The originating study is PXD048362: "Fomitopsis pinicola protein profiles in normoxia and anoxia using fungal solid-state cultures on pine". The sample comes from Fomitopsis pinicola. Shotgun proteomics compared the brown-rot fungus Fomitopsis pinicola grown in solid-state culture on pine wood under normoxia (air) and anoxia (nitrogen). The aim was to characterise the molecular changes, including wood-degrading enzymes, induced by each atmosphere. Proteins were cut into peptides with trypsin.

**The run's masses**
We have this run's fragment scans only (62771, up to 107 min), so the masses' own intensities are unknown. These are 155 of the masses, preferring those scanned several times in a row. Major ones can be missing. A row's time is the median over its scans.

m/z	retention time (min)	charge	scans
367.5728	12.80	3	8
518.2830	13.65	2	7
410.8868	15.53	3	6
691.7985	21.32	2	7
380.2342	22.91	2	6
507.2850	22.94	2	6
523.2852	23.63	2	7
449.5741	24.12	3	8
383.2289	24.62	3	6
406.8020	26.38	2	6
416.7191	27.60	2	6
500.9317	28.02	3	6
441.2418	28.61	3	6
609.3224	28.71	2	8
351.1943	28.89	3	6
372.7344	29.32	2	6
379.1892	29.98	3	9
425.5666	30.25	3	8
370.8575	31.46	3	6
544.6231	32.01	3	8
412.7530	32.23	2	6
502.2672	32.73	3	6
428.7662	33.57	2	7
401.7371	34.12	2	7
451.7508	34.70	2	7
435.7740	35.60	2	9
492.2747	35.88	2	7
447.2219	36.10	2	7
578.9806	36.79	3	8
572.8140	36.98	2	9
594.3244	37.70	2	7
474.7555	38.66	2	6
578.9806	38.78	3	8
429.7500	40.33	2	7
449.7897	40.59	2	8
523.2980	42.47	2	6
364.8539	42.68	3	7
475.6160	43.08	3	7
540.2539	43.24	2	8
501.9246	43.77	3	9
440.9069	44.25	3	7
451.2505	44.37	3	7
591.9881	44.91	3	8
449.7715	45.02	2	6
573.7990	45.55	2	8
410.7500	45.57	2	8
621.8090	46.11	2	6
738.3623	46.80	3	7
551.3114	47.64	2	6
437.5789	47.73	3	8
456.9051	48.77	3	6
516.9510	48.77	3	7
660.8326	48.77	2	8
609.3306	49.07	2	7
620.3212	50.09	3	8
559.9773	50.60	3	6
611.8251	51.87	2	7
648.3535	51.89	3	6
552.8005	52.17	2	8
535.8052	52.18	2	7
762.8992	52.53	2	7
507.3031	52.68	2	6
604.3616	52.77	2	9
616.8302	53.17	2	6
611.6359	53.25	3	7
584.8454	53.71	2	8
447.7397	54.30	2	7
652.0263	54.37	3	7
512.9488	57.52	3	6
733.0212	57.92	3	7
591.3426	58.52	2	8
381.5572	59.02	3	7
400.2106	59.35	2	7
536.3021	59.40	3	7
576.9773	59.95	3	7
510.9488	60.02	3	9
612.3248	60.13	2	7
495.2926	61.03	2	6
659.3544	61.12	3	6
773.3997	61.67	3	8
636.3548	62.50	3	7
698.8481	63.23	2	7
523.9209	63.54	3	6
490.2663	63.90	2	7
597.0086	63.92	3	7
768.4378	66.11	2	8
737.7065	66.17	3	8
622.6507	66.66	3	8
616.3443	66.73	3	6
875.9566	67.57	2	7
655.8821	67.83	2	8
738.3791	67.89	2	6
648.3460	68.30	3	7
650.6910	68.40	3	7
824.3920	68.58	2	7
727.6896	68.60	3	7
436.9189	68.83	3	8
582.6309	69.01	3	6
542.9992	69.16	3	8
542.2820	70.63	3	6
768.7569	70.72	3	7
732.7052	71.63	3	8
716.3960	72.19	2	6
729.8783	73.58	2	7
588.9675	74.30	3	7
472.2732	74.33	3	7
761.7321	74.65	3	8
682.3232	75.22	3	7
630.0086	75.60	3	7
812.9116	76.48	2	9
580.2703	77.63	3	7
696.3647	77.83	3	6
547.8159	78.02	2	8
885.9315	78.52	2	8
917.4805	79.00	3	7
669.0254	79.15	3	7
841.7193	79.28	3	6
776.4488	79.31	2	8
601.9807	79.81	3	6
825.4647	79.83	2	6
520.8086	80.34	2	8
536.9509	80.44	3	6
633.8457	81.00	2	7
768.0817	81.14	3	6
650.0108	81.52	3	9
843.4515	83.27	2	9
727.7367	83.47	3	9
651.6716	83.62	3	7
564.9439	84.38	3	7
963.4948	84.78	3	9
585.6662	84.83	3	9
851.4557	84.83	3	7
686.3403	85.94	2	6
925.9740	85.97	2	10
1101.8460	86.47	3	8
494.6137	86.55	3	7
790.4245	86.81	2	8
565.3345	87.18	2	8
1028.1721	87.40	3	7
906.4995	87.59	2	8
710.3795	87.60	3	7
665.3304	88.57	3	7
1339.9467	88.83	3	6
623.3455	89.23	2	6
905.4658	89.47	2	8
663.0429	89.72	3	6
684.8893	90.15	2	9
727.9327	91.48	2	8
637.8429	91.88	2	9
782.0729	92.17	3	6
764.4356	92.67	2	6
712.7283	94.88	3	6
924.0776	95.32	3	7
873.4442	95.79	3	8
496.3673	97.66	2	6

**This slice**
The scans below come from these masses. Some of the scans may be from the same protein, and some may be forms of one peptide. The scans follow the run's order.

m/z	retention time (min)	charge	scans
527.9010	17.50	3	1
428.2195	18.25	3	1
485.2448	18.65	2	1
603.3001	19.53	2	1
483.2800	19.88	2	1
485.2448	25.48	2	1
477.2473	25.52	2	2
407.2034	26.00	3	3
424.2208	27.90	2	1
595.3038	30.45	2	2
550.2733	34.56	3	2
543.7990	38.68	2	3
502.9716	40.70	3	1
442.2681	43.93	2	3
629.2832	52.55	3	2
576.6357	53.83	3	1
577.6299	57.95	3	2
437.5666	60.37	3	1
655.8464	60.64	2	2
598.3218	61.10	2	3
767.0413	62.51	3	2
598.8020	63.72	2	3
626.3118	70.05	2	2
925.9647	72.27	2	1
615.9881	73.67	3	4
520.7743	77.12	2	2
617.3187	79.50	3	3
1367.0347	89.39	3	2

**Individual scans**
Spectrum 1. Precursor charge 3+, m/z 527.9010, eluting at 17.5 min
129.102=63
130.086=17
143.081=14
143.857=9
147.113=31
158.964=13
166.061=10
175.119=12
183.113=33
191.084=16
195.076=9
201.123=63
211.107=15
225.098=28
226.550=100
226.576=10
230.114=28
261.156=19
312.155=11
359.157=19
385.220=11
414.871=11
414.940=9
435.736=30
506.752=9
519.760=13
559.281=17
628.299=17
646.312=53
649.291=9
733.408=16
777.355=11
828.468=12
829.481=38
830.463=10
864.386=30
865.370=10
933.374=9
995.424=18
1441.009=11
What it could be:
  EVTQEMSMSSSHTK, probability 0.99
From: Phospholipase (FOMPIDRAFT_1039435, S8ER13, Fomitopsis schrenkii)
Assignments: 129.102 (y1-18) | 130.086 (y1-17) | 147.113 (y1) | 201.123 (a2) | 211.107 (b2-18) | 312.155 (b3-18) | 359.157 (int TQE) | 385.220 (y3) | 559.281 (y5) | 628.299 (y6-18) | 646.312 (y6) | 777.355 (y7) | 864.386 (y8) | 995.424 (y9)

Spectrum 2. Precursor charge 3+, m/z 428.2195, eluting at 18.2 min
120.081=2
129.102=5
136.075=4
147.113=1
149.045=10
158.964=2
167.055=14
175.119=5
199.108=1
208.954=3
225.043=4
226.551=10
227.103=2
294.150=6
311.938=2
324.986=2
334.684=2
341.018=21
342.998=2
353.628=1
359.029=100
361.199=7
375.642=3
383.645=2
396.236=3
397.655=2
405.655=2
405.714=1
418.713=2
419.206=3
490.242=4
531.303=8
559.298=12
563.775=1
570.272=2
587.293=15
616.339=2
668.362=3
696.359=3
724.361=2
What it could be:
  RPAAYHPEWR, probability 0.99
From: Phospholipase (FOMPIDRAFT_1039435, S8ER13, Fomitopsis schrenkii)
Assignments: 136.075 (imm(Y)) | 175.119 (y1) | 294.150 (y4(2+)) | 361.199 (y2) | 396.236 (b4) | 490.242 (y3) | 531.303 (a5) | 559.298 (b5) | 563.775 (y9(2+)) | 570.272 (y4-17) | 587.293 (y4) | 668.362 (a6) | 696.359 (b6)

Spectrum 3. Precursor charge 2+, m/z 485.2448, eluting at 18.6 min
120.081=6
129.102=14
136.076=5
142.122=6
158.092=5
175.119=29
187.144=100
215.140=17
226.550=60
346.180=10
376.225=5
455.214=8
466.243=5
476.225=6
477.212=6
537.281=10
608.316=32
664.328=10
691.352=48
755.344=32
What it could be:
  TIM[+15.9949]AAQYR, probability 0.99
From: Phospholipase (FOMPIDRAFT_1039435, S8ER13, Fomitopsis schrenkii)
Assignments: 136.076 (imm(Y)) | 158.092 (y1-17) | 175.119 (y1) | 187.144 (a2) | 215.140 (b2) | 466.243 (y3) | 537.281 (y4) | 608.316 (y5) | 691.352 (y6-64) | 755.344 (y6)

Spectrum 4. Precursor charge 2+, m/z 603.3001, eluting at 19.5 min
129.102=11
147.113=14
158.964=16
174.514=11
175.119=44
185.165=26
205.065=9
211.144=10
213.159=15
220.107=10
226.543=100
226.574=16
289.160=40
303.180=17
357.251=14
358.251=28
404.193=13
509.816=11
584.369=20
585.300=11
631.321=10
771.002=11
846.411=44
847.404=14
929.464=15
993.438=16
What it could be:
  VIM[+15.9949]GSANINDR, probability 0.99
From: Phospholipase (FOMPIDRAFT_1039435, S8ER13, Fomitopsis schrenkii)
Assignments: 175.119 (y1) | 185.165 (a2) | 213.159 (b2) | 404.193 (y3) | 631.321 (y5) | 846.411 (y8) | 993.438 (y9)

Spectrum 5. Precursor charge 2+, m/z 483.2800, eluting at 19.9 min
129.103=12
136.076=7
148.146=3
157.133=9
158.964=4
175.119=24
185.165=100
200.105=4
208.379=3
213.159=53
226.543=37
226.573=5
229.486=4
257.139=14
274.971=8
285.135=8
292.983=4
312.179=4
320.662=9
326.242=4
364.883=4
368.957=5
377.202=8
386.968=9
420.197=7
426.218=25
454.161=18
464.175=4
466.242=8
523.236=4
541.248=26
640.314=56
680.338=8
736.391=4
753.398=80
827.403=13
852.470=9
What it could be:
  LVIVDNHR, probability 0.99
From: Phospholipase (FOMPIDRAFT_1039435, S8ER13, Fomitopsis schrenkii)
Assignments: 175.119 (y1) | 185.165 (a2) | 213.159 (b2) | 312.179 (y2) | 320.662 (y5(2+)) | 326.242 (b3) | 377.202 (y6(2+)) | 426.218 (y3) | 523.236 (y4-18) | 541.248 (y4) | 640.314 (y5) | 753.398 (y6) | 852.470 (y7)

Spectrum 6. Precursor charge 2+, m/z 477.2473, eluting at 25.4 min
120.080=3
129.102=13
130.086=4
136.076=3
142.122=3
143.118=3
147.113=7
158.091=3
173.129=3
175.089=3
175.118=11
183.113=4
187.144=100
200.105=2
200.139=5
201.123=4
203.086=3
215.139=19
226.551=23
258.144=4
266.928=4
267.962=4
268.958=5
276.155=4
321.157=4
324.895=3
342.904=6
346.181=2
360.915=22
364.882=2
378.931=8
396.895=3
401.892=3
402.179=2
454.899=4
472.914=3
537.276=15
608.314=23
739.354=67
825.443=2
Against scan 3, this peptide measures about 16.00 Da lighter. Shared peaks include that scan's b2, y1, y4 and y5. Shifted by that mass: that scan's y6 to 739.354.
What it could be:
  TIMAAQYR, probability 0.90
From: Phospholipase (FOMPIDRAFT_1039435, S8ER13, Fomitopsis schrenkii)
Assignments: 136.076 (imm(Y)) | 158.091 (y1-17) | 175.089 (int MA-28) | 175.118 (y1) | 187.144 (a2) | 203.086 (int MA) | 215.139 (b2) | 321.157 (y2-17) | 346.181 (b3) | 402.179 (int MAAQ) | 537.276 (y4) | 608.314 (y5) | 739.354 (y6)

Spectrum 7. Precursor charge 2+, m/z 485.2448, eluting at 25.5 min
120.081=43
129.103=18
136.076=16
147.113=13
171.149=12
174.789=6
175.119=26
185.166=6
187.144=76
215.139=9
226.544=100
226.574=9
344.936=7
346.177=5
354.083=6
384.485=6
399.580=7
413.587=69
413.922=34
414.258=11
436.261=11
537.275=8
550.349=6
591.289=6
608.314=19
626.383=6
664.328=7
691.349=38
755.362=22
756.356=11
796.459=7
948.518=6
Same precursor as scan 3, but 7 min later. Recurring here: scan 3's b2, y1, y4, y5 and y6.
What it could be:
  TIM[+15.9949]AAQYR, probability 0.98
From: Phospholipase (FOMPIDRAFT_1039435, S8ER13, Fomitopsis schrenkii)
Assignments: 136.076 (imm(Y)) | 175.119 (y1) | 187.144 (a2) | 215.139 (b2) | 537.275 (y4) | 591.289 (y5-17) | 608.314 (y5) | 691.349 (y6-64) | 755.362 (y6)

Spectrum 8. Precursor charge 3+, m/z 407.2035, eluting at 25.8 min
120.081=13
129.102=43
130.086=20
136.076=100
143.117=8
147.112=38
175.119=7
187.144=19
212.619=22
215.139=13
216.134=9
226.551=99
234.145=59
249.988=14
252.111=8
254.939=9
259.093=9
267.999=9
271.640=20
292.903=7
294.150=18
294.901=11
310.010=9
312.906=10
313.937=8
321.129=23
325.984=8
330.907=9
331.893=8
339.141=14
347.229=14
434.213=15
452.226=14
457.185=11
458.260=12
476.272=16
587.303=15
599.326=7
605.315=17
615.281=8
What it could be:
  GGHSIYEEISK, probability 0.99
From: Phospholipase (FOMPIDRAFT_1039435, S8ER13, Fomitopsis schrenkii)
Assignments: 129.102 (y1-18) | 130.086 (y1-17) | 136.076 (imm(Y)) | 147.112 (y1) | 216.134 (y2-18) | 234.145 (y2) | 252.111 (b3) | 259.093 (int EE) | 321.129 (b4-18) | 339.141 (b4) | 347.229 (y3) | 434.213 (b5-18) | 452.226 (b5) | 458.260 (y4-18) | 476.272 (y4) | 587.303 (y5-18) | 605.315 (y5)

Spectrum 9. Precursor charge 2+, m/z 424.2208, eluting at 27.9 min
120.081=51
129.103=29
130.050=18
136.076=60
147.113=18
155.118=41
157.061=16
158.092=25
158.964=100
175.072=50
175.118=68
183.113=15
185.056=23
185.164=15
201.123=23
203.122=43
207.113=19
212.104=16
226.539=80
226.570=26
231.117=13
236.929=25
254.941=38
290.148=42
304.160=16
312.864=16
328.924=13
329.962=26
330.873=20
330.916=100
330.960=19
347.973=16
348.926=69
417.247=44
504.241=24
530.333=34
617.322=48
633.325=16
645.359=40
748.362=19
What it could be:
  VMIVDDR, probability 0.98
From: Phospholipase (FOMPIDRAFT_1039435, S8ER13, Fomitopsis schrenkii)
Assignments: 158.092 (y1-17) | 175.118 (y1) | 203.122 (a2) | 231.117 (b2) | 290.148 (y2) | 504.241 (y4) | 617.322 (y5) | 748.362 (y6)

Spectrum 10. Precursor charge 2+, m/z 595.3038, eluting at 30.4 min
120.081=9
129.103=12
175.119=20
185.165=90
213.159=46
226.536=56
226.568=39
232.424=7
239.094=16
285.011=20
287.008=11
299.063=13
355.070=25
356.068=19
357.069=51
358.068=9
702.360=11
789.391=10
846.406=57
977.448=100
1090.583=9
Relative to scan 4, the neutral mass is about 15.99 Da lighter. The peaks in common include that scan's b2, y1 and y8. Shifted by that mass: that scan's y9 to 977.448.
What it could be:
  VIMGSANINDR, probability 0.99
From: Phospholipase (FOMPIDRAFT_1039435, S8ER13, Fomitopsis schrenkii)
Assignments: 175.119 (y1) | 185.165 (a2) | 213.159 (b2) | 702.360 (y6) | 789.391 (y7) | 846.406 (y8) | 977.448 (y9)

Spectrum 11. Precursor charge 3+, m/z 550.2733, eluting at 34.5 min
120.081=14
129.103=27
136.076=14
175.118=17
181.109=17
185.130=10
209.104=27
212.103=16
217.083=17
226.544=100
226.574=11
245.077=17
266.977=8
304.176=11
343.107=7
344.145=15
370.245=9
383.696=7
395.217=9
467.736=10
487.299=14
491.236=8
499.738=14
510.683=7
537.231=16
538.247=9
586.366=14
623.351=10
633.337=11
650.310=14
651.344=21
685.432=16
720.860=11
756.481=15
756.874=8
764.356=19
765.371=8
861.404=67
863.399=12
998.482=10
What it could be:
  HALESLHPNIAC[+57.0215]MR, probability 0.99
From: Phospholipase (FOMPIDRAFT_1039435, S8ER13, Fomitopsis schrenkii)
Assignments: 175.118 (y1) | 181.109 (a2) | 209.104 (b2) | 304.176 (b3-18) | 499.738 (y8(2+)) | 537.231 (y4) | 623.351 (a6) | 633.337 (b6-18) | 650.310 (y5) | 651.344 (b6) | 720.860 (y12(2+)) | 764.356 (y6) | 861.404 (y7) | 998.482 (y8)

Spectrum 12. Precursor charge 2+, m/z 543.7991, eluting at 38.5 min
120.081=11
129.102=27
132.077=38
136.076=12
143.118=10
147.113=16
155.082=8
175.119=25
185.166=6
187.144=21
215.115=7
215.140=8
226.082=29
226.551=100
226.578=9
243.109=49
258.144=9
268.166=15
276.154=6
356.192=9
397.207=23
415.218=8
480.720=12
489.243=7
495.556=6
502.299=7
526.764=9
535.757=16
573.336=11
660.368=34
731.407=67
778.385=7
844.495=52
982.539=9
What it could be:
  NQIASALVDR, probability 0.99
From: Phospholipase (FOMPIDRAFT_1039435, S8ER13, Fomitopsis schrenkii)
Assignments: 175.119 (y1) | 215.115 (a2) | 226.082 (b2-17) | 243.109 (b2) | 356.192 (b3) | 502.299 (y4) | 573.336 (y5) | 660.368 (y6) | 731.407 (y7) | 844.495 (y8)

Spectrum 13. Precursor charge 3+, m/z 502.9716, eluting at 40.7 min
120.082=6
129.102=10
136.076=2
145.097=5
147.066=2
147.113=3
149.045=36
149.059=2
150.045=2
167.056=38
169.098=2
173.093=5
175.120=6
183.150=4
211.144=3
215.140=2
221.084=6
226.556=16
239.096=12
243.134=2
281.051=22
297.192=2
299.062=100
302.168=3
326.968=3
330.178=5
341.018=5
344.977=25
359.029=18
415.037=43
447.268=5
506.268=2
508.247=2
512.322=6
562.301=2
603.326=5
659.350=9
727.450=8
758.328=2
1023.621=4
What it could be: no confident match

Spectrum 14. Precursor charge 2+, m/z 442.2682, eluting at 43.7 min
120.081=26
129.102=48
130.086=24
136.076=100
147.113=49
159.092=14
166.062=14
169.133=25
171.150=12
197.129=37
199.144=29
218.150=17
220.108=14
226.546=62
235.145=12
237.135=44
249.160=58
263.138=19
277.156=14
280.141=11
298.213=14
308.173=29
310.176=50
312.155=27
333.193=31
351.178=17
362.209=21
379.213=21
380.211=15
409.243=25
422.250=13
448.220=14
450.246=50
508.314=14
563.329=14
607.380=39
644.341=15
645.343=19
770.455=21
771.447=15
What it could be:
  IYVVVYK, probability 0.99
From: Phospholipase (FOMPIDRAFT_1039435, S8ER13, Fomitopsis schrenkii)
Assignments: 129.102 (y1-18) | 130.086 (y1-17) | 136.076 (imm(Y)) | 147.113 (y1) | 249.160 (a2) | 277.156 (b2) | 298.213 (int VVV) | 310.176 (y2) | 362.209 (int YVV) | 409.243 (y3) | 508.314 (y4) | 607.380 (y5) | 770.455 (y6)
Further peaks fit a co-eluting peptide: VHAAALNPVDWK (3+), giving 237.135 (b2) | 308.173 (b3) | 333.193 (y2) | 448.220 (y3) | 450.246 (b5) | 563.329 (b6) | 644.341 (y5)

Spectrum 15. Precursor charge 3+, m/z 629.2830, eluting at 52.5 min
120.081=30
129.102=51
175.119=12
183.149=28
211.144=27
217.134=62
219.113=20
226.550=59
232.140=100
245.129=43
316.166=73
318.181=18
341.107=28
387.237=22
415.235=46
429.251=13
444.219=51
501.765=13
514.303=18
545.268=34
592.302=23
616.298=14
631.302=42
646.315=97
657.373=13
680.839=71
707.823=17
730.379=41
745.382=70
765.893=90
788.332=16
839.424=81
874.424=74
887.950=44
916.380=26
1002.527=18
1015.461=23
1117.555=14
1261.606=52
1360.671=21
What it could be:
  EGGDIADNVVQHTMEDR, probability 0.90
From: Phospholipase (FOMPIDRAFT_1039435, S8ER13, Fomitopsis schrenkii)
Assignments: 175.119 (y1) | 341.107 (b4-18) | 707.823 (y12(2+)) | 788.332 (y6) | 1015.461 (y8)
Further peaks fit a co-eluting peptide: IPFAVVGSDKEVTTPDGR (3+), giving 211.144 (b2) | 232.140 (y2) | 429.251 (b4) | 444.219 (y4) | 545.268 (y5) | 646.315 (y6) | 745.382 (y7) | 874.424 (y8) | 1261.606 (y12) | 1360.671 (y13)

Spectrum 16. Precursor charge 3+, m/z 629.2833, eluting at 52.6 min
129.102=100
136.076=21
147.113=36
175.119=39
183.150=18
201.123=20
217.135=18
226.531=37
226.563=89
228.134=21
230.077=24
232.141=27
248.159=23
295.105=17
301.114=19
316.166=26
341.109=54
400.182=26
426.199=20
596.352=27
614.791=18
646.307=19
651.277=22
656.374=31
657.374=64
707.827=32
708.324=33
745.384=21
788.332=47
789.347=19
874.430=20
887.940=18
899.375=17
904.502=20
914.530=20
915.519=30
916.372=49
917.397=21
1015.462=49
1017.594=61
Same precursor as scan 15 and at about the same time. The peaks in common include that scan's y1, y6, y8 and y12(2+).
What it could be:
  EGGDIADNVVQHTMEDR, probability 0.90
From: Phospholipase (FOMPIDRAFT_1039435, S8ER13, Fomitopsis schrenkii)
Assignments: 175.119 (y1) | 230.077 (int GGD) | 301.114 (int ADN) | 341.109 (b4-18) | 400.182 (int ADNV) | 614.791 (y10(2+)) | 651.277 (y5) | 707.827 (y12(2+)) | 708.324 (y12(2+) 13C) | 788.332 (y6) | 899.375 (y7-17) | 1015.462 (y8)

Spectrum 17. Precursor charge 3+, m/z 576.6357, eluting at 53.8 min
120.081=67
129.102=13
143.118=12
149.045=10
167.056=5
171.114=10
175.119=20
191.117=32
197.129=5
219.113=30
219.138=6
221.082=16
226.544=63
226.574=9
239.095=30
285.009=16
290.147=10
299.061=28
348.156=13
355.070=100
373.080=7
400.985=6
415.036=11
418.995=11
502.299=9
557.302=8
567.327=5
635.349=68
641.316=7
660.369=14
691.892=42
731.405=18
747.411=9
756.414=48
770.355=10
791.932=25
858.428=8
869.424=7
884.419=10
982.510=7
Compared with scan 12, the neutral mass is about 641.30 Da heavier. The peaks in common include scan 12's y1, y4, y6 and y7. Moved by the same mass: that scan's b2 to 884.419 (b8 here).
What it could be:
  SDDPVKNQIASALVDR, probability 0.90
From: Phospholipase (FOMPIDRAFT_1039435, S8ER13, Fomitopsis schrenkii)
Assignments: 175.119 (y1) | 290.147 (y2) | 502.299 (y4) | 660.369 (y6) | 731.405 (y7) | 884.419 (b8)

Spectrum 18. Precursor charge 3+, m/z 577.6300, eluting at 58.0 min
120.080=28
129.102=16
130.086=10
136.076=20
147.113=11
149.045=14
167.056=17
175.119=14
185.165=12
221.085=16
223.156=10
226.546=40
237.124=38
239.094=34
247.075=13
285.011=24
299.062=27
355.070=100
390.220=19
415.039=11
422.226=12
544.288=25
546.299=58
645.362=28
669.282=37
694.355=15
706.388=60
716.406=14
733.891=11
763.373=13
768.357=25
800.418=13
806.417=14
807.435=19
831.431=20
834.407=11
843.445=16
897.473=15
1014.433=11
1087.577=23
What it could be:
  TYDRINAPYETFIK, probability 0.90
From: Phospholipase (FOMPIDRAFT_1039435, S8ER13, Fomitopsis schrenkii)
Assignments: 120.080 (imm(F)) | 129.102 (y1-18) | 130.086 (y1-17) | 136.076 (imm(Y)) | 147.113 (y1) | 237.124 (a2) | 733.891 (y12(2+)) | 763.373 (b6) | 800.418 (y6) | 806.417 (y13-18(2+)) | 834.407 (b7) | 897.473 (y7)
Further peaks fit a co-eluting peptide: HTDSIDVMDAVGSNIR (3+), giving 175.119 (y1) | 546.299 (y5) | 669.282 (b6) | 716.406 (y7) | 768.357 (b7) | 831.431 (y8)

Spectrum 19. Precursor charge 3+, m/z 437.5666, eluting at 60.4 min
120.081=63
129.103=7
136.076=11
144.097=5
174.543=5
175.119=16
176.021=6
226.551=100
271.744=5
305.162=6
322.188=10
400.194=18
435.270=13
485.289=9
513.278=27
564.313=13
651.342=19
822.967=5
What it could be:
  NREIFSEIFR, probability 0.99
From: Phospholipase (FOMPIDRAFT_1039435, S8ER13, Fomitopsis schrenkii)
Assignments: 120.081 (imm(F)) | 175.119 (y1) | 305.162 (y2-17) | 322.188 (y2) | 400.194 (b3) | 435.270 (y3) | 513.278 (b4) | 564.313 (y4) | 651.342 (y5)

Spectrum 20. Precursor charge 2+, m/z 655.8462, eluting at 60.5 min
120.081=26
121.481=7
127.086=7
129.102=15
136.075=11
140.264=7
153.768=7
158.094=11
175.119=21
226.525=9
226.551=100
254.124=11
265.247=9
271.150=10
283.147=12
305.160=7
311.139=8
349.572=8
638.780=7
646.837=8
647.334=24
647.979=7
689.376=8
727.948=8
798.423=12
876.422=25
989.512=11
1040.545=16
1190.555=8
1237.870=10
What it could be:
  NREIFSEIFR, probability 0.99
From: Phospholipase (FOMPIDRAFT_1039435, S8ER13, Fomitopsis schrenkii)
Assignments: 120.081 (imm(F)) | 158.094 (y1-17) | 175.119 (y1) | 254.124 (b2-17) | 271.150 (b2) | 305.160 (y2-17) | 646.837 (prec-18(2+)) | 647.334 (prec-17(2+)) | 798.423 (y6) | 876.422 (b7) | 989.512 (b8) | 1040.545 (y8)

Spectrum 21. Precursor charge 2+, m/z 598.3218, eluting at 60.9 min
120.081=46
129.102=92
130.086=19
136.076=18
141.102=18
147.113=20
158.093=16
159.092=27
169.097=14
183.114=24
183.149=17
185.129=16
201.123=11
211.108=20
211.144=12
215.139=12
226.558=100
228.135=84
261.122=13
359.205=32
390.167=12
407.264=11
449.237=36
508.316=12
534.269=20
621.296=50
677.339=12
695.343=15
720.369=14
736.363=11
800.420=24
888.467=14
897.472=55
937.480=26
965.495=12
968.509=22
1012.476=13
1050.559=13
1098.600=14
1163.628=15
Relative to scan 18, the neutral mass is about 535.24 Da lighter. Recurring here: that scan's y1, y6 and y7. Moved by the same mass: scan 18's b6 to 228.135 (b2 here).
What it could be:
  INAPYETFIK, probability 0.99
From: Phospholipase (FOMPIDRAFT_1039435, S8ER13, Fomitopsis schrenkii)
Assignments: 120.081 (imm(F)) | 129.102 (y1-18) | 130.086 (y1-17) | 136.076 (imm(Y)) | 147.113 (y1) | 211.108 (b2-17) | 228.135 (b2) | 390.167 (int PYE) | 407.264 (y3) | 449.237 (y7(2+)) | 508.316 (y4) | 800.420 (y6) | 897.472 (y7) | 968.509 (y8)

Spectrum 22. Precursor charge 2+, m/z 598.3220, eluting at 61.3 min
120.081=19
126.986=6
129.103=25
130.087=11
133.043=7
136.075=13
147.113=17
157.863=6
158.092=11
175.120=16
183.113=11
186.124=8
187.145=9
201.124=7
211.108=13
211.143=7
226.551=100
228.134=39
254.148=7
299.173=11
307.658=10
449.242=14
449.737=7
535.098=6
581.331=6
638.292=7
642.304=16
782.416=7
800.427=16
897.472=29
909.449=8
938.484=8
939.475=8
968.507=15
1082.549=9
Same precursor as scan 21 and at about the same time. The peaks in common include that scan's b2, y1, y6, y7, y7(2+) and y8.
What it could be:
  INAPYETFIK, probability 0.99
From: Phospholipase (FOMPIDRAFT_1039435, S8ER13, Fomitopsis schrenkii)
Assignments: 120.081 (imm(F)) | 129.103 (y1-18) | 130.087 (y1-17) | 136.075 (imm(Y)) | 147.113 (y1) | 211.108 (b2-17) | 228.134 (b2) | 299.173 (b3) | 449.242 (y7(2+)) | 782.416 (y6-18) | 800.427 (y6) | 897.472 (y7) | 968.507 (y8) | 1082.549 (y9)

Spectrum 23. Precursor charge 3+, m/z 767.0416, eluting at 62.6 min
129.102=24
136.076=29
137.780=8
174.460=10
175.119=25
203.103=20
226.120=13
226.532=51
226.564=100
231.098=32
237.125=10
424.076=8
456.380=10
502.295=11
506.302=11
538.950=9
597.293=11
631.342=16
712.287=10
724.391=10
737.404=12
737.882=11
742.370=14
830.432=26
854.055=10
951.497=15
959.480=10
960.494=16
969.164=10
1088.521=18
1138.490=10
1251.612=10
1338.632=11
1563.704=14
What it could be:
  TETYKLPQSYEEAQEIVDR, probability 0.99
From: Phospholipase (FOMPIDRAFT_1039435, S8ER13, Fomitopsis schrenkii)
Assignments: 136.076 (imm(Y)) | 175.119 (y1) | 203.103 (a2) | 231.098 (b2) | 502.295 (y4) | 597.293 (b10-18(2+)) | 631.342 (y5) | 742.370 (y6-17) | 830.432 (y7) | 959.480 (y8) | 1088.521 (y9) | 1338.632 (y11)

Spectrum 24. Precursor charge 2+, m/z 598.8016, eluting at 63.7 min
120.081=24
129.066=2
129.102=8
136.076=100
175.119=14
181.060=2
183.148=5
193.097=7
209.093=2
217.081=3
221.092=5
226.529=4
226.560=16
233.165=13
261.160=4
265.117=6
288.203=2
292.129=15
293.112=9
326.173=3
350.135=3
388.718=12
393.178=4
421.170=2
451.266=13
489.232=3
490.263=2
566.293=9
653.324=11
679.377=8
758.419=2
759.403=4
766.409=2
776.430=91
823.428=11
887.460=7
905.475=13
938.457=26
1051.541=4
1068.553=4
What it could be:
  AGYEPLDYIR, probability 0.99
From: Phospholipase (FOMPIDRAFT_1039435, S8ER13, Fomitopsis schrenkii)
Assignments: 129.066 (b2) | 136.076 (imm(Y)) | 175.119 (y1) | 193.097 (int GY-28) | 221.092 (int GY) | 265.117 (int YE-28) | 288.203 (y2) | 292.129 (b3) | 293.112 (int YE) | 326.173 (int PLD) | 350.135 (int GYE) | 388.718 (y6(2+)) | 393.178 (a4) | 421.170 (b4) | 451.266 (y3) | 489.232 (int PLDY) | 566.293 (y4) | 679.377 (y5) | 758.419 (y6-18) | 759.403 (y6-17) | 776.430 (y6) | 887.460 (y7-18) | 905.475 (y7)

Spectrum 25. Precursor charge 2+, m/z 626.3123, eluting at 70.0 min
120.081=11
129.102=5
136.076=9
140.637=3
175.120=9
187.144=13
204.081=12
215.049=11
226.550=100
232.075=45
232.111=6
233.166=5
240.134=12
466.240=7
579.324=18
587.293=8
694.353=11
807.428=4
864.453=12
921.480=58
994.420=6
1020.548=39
What it could be:
  AC[+57.0215]VGGLDLSFGR, probability 0.99
From: Phospholipase (FOMPIDRAFT_1039435, S8ER13, Fomitopsis schrenkii)
Assignments: 120.081 (imm(F)) | 175.120 (y1) | 204.081 (a2) | 232.075 (b2) | 466.240 (y4) | 579.324 (y5) | 694.353 (y6) | 807.428 (y7) | 864.453 (y8) | 921.480 (y9) | 1020.548 (y10)

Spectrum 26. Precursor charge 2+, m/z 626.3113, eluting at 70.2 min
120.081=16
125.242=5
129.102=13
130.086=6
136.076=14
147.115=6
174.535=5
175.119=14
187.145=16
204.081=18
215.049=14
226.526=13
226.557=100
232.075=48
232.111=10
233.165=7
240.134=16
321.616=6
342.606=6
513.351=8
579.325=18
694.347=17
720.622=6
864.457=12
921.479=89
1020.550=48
Same precursor as scan 25 and at about the same time. Shared peaks include scan 25's b2, y1, y5, y6, y8, y9 and y10.
What it could be:
  AC[+57.0215]VGGLDLSFGR, probability 0.99
From: Phospholipase (FOMPIDRAFT_1039435, S8ER13, Fomitopsis schrenkii)
Assignments: 120.081 (imm(F)) | 175.119 (y1) | 204.081 (a2) | 232.075 (b2) | 579.325 (y5) | 694.347 (y6) | 864.457 (y8) | 921.479 (y9) | 1020.550 (y10)

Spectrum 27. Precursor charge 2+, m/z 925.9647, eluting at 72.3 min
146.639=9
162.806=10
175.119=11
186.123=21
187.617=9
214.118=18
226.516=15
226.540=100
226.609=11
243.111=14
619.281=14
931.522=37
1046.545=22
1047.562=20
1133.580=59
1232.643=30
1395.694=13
What it could be:
  NVQNYVSN[+0.9840]GLSVIESAR, probability 0.90
From: Phospholipase (FOMPIDRAFT_1039435, S8ER13, Fomitopsis schrenkii)
Assignments: 175.119 (y1) | 186.123 (a2) | 214.118 (b2) | 243.111 (int QN) | 619.281 (b5) | 931.522 (y9) | 1046.545 (y10) | 1133.580 (y11) | 1232.643 (y12) | 1395.694 (y13)

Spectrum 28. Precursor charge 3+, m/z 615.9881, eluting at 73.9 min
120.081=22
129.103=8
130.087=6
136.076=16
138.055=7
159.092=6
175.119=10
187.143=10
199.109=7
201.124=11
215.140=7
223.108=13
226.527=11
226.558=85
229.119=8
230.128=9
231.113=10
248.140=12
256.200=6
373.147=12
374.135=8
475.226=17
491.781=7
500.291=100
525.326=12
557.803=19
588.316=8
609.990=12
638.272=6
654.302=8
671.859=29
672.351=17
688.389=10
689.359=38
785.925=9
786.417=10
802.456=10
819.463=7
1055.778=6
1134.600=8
What it could be:
  QFDILDDPTLYPRPR, probability 0.99
From: Phospholipase (FOMPIDRAFT_1039435, S8ER13, Fomitopsis schrenkii)
Assignments: 120.081 (imm(F)) | 136.076 (imm(Y)) | 175.119 (y1) | 187.143 (int TL-28) | 199.109 (int PT) | 201.124 (int DI-28) | 215.140 (int TL) | 229.119 (int DI) | 248.140 (a2) | 373.147 (b3-18) | 374.135 (b3-17) | 491.781 (y8-17(2+)) | 500.291 (y8(2+)) | 525.326 (y4) | 557.803 (y9(2+)) | 609.990 (prec-18(3+)) | 671.859 (y11(2+)) | 688.389 (y5)

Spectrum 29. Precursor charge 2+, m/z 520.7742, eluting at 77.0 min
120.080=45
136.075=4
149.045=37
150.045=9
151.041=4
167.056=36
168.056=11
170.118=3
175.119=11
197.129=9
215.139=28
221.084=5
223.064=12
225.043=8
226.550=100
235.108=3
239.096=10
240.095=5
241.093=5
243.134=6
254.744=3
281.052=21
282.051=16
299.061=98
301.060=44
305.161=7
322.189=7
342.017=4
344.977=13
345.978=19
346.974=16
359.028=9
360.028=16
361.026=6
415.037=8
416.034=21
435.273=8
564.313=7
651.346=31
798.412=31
Against scan 19, this peptide measures about 270.14 Da lighter. Recurring here: that scan's y1, y2, y3, y4 and y5. Moved by the same mass: scan 19's b4 to 243.134 (b2 here).
What it could be:
  EIFSEIFR, probability 0.99
From: Phospholipase (FOMPIDRAFT_1039435, S8ER13, Fomitopsis schrenkii)
Assignments: 120.080 (imm(F)) | 175.119 (y1) | 215.139 (a2) | 243.134 (b2) | 305.161 (y2-17) | 322.189 (y2) | 435.273 (y3) | 564.313 (y4) | 651.346 (y5) | 798.412 (y6)

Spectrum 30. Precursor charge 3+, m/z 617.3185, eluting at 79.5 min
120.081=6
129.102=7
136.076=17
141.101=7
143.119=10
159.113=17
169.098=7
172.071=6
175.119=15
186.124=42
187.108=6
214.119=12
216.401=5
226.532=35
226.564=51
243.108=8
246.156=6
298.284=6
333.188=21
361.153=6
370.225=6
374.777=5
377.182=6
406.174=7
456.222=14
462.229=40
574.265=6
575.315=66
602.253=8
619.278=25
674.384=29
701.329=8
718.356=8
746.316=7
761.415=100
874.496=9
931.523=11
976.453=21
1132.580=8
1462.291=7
Compared with scan 27, the neutral mass is about 0.98 Da lighter. The peaks in common include scan 27's b2, b5, y1 and y9. Moved by the same mass: that scan's y11 to 1132.580.
What it could be:
  NVQNYVSNGLSVIESAR, probability 0.99
From: Phospholipase (FOMPIDRAFT_1039435, S8ER13, Fomitopsis schrenkii)
Assignments: 136.076 (imm(Y)) | 159.113 (int VS-28) | 169.098 (int VS-18) | 172.071 (int NG) | 175.119 (y1) | 186.124 (a2) | 187.108 (int VS) | 214.119 (b2) | 243.108 (int QN) | 246.156 (y2) | 333.188 (y3) | 377.182 (int NYV) | 406.174 (int QNY) | 456.222 (b4) | 462.229 (y4) | 575.315 (y5) | 602.253 (b5-17) | 619.278 (b5) | 674.384 (y6) | 701.329 (b6-17) | 718.356 (b6) | 761.415 (y7) | 874.496 (y8) | 931.523 (y9) | 976.453 (b9) | 1132.580 (y11)

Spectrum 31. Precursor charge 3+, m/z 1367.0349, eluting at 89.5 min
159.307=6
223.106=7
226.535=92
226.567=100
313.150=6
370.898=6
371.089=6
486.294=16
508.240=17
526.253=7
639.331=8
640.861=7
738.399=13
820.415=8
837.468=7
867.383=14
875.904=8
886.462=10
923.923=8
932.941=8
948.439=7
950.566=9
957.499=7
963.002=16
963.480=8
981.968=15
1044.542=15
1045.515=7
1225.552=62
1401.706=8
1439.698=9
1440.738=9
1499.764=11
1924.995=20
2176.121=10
What it could be:
  VYVGRDEEYNPPTETIVVLPTGGLVDQLSASGQQPELK, probability 0.90
From: Phospholipase (FOMPIDRAFT_1039435, S8ER13, Fomitopsis schrenkii)
Assignments: 313.150 (int PTGG) | 486.294 (y4) | 526.253 (int PPTET) | 639.331 (int PPTETI) | 867.383 (b15-17(2+)) | 875.904 (b15(2+)) | 886.462 (y8) | 923.923 (b16-17(2+)) | 948.439 (b8) | 957.499 (y9) | 963.002 (y19(2+)) | 981.968 (b17(2+)) | 1044.542 (y10) | 1225.552 (b10) | 1499.764 (y14) | 1924.995 (y19)

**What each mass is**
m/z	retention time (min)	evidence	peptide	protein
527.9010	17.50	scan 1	EVTQEMSMSSSHTK	Phospholipase (S8ER13)
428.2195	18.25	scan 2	RPAAYHPEWR	Phospholipase (S8ER13)
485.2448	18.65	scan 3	TIM[+15.9949]AAQYR	Phospholipase (S8ER13)
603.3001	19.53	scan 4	VIM[+15.9949]GSANINDR	Phospholipase (S8ER13)
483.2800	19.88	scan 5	LVIVDNHR	Phospholipase (S8ER13)
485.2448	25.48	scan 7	TIM[+15.9949]AAQYR	Phospholipase (S8ER13)
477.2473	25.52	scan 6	TIMAAQYR	Phospholipase (S8ER13)
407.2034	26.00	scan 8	GGHSIYEEISK	Phospholipase (S8ER13)
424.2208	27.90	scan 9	VMIVDDR	Phospholipase (S8ER13)
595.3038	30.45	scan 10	VIMGSANINDR	Phospholipase (S8ER13)
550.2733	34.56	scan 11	HALESLHPNIAC[+57.0215]MR	Phospholipase (S8ER13)
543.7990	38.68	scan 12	NQIASALVDR	Phospholipase (S8ER13)
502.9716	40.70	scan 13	unlabelled	-
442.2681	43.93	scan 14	IYVVVYK	Phospholipase (S8ER13)
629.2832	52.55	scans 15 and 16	EGGDIADNVVQHTMEDR	Phospholipase (S8ER13)
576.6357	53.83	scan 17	SDDPVKNQIASALVDR	Phospholipase (S8ER13)
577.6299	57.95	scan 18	TYDRINAPYETFIK	Phospholipase (S8ER13)
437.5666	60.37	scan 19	NREIFSEIFR	Phospholipase (S8ER13)
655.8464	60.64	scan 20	NREIFSEIFR	Phospholipase (S8ER13)
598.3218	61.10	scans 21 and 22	INAPYETFIK	Phospholipase (S8ER13)
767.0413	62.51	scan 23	TETYKLPQSYEEAQEIVDR	Phospholipase (S8ER13)
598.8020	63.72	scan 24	AGYEPLDYIR	Phospholipase (S8ER13)
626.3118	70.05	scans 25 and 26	AC[+57.0215]VGGLDLSFGR	Phospholipase (S8ER13)
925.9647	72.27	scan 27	NVQNYVSN[+0.9840]GLSVIESAR	Phospholipase (S8ER13)
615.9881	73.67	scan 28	QFDILDDPTLYPRPR	Phospholipase (S8ER13)
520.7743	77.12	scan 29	EIFSEIFR	Phospholipase (S8ER13)
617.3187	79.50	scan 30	NVQNYVSNGLSVIESAR	Phospholipase (S8ER13)
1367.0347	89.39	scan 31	VYVGRDEEYNPPTETIVVLPTGGLVDQLSASGQQPELK	Phospholipase (S8ER13)

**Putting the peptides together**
- Scans 1, 2, 3, 4, 5, 6, 7, 8, 9, 10, 11, 12, 14, 15, 16, 17, 18, 19, 20, 21, 22, 23, 24, 25, 26, 27, 28, 29, 30 and 31: 22 peptides of Phospholipase (FOMPIDRAFT_1039435, S8ER13, Fomitopsis schrenkii). These scans cover residues 109-118, 133-167, 187-206, 242-258, 343-357, 411-426, 478-485, 490-510, 516-529, 549-605, 615-631, 661-667, 669-679 and 783-792 of its 868 residues.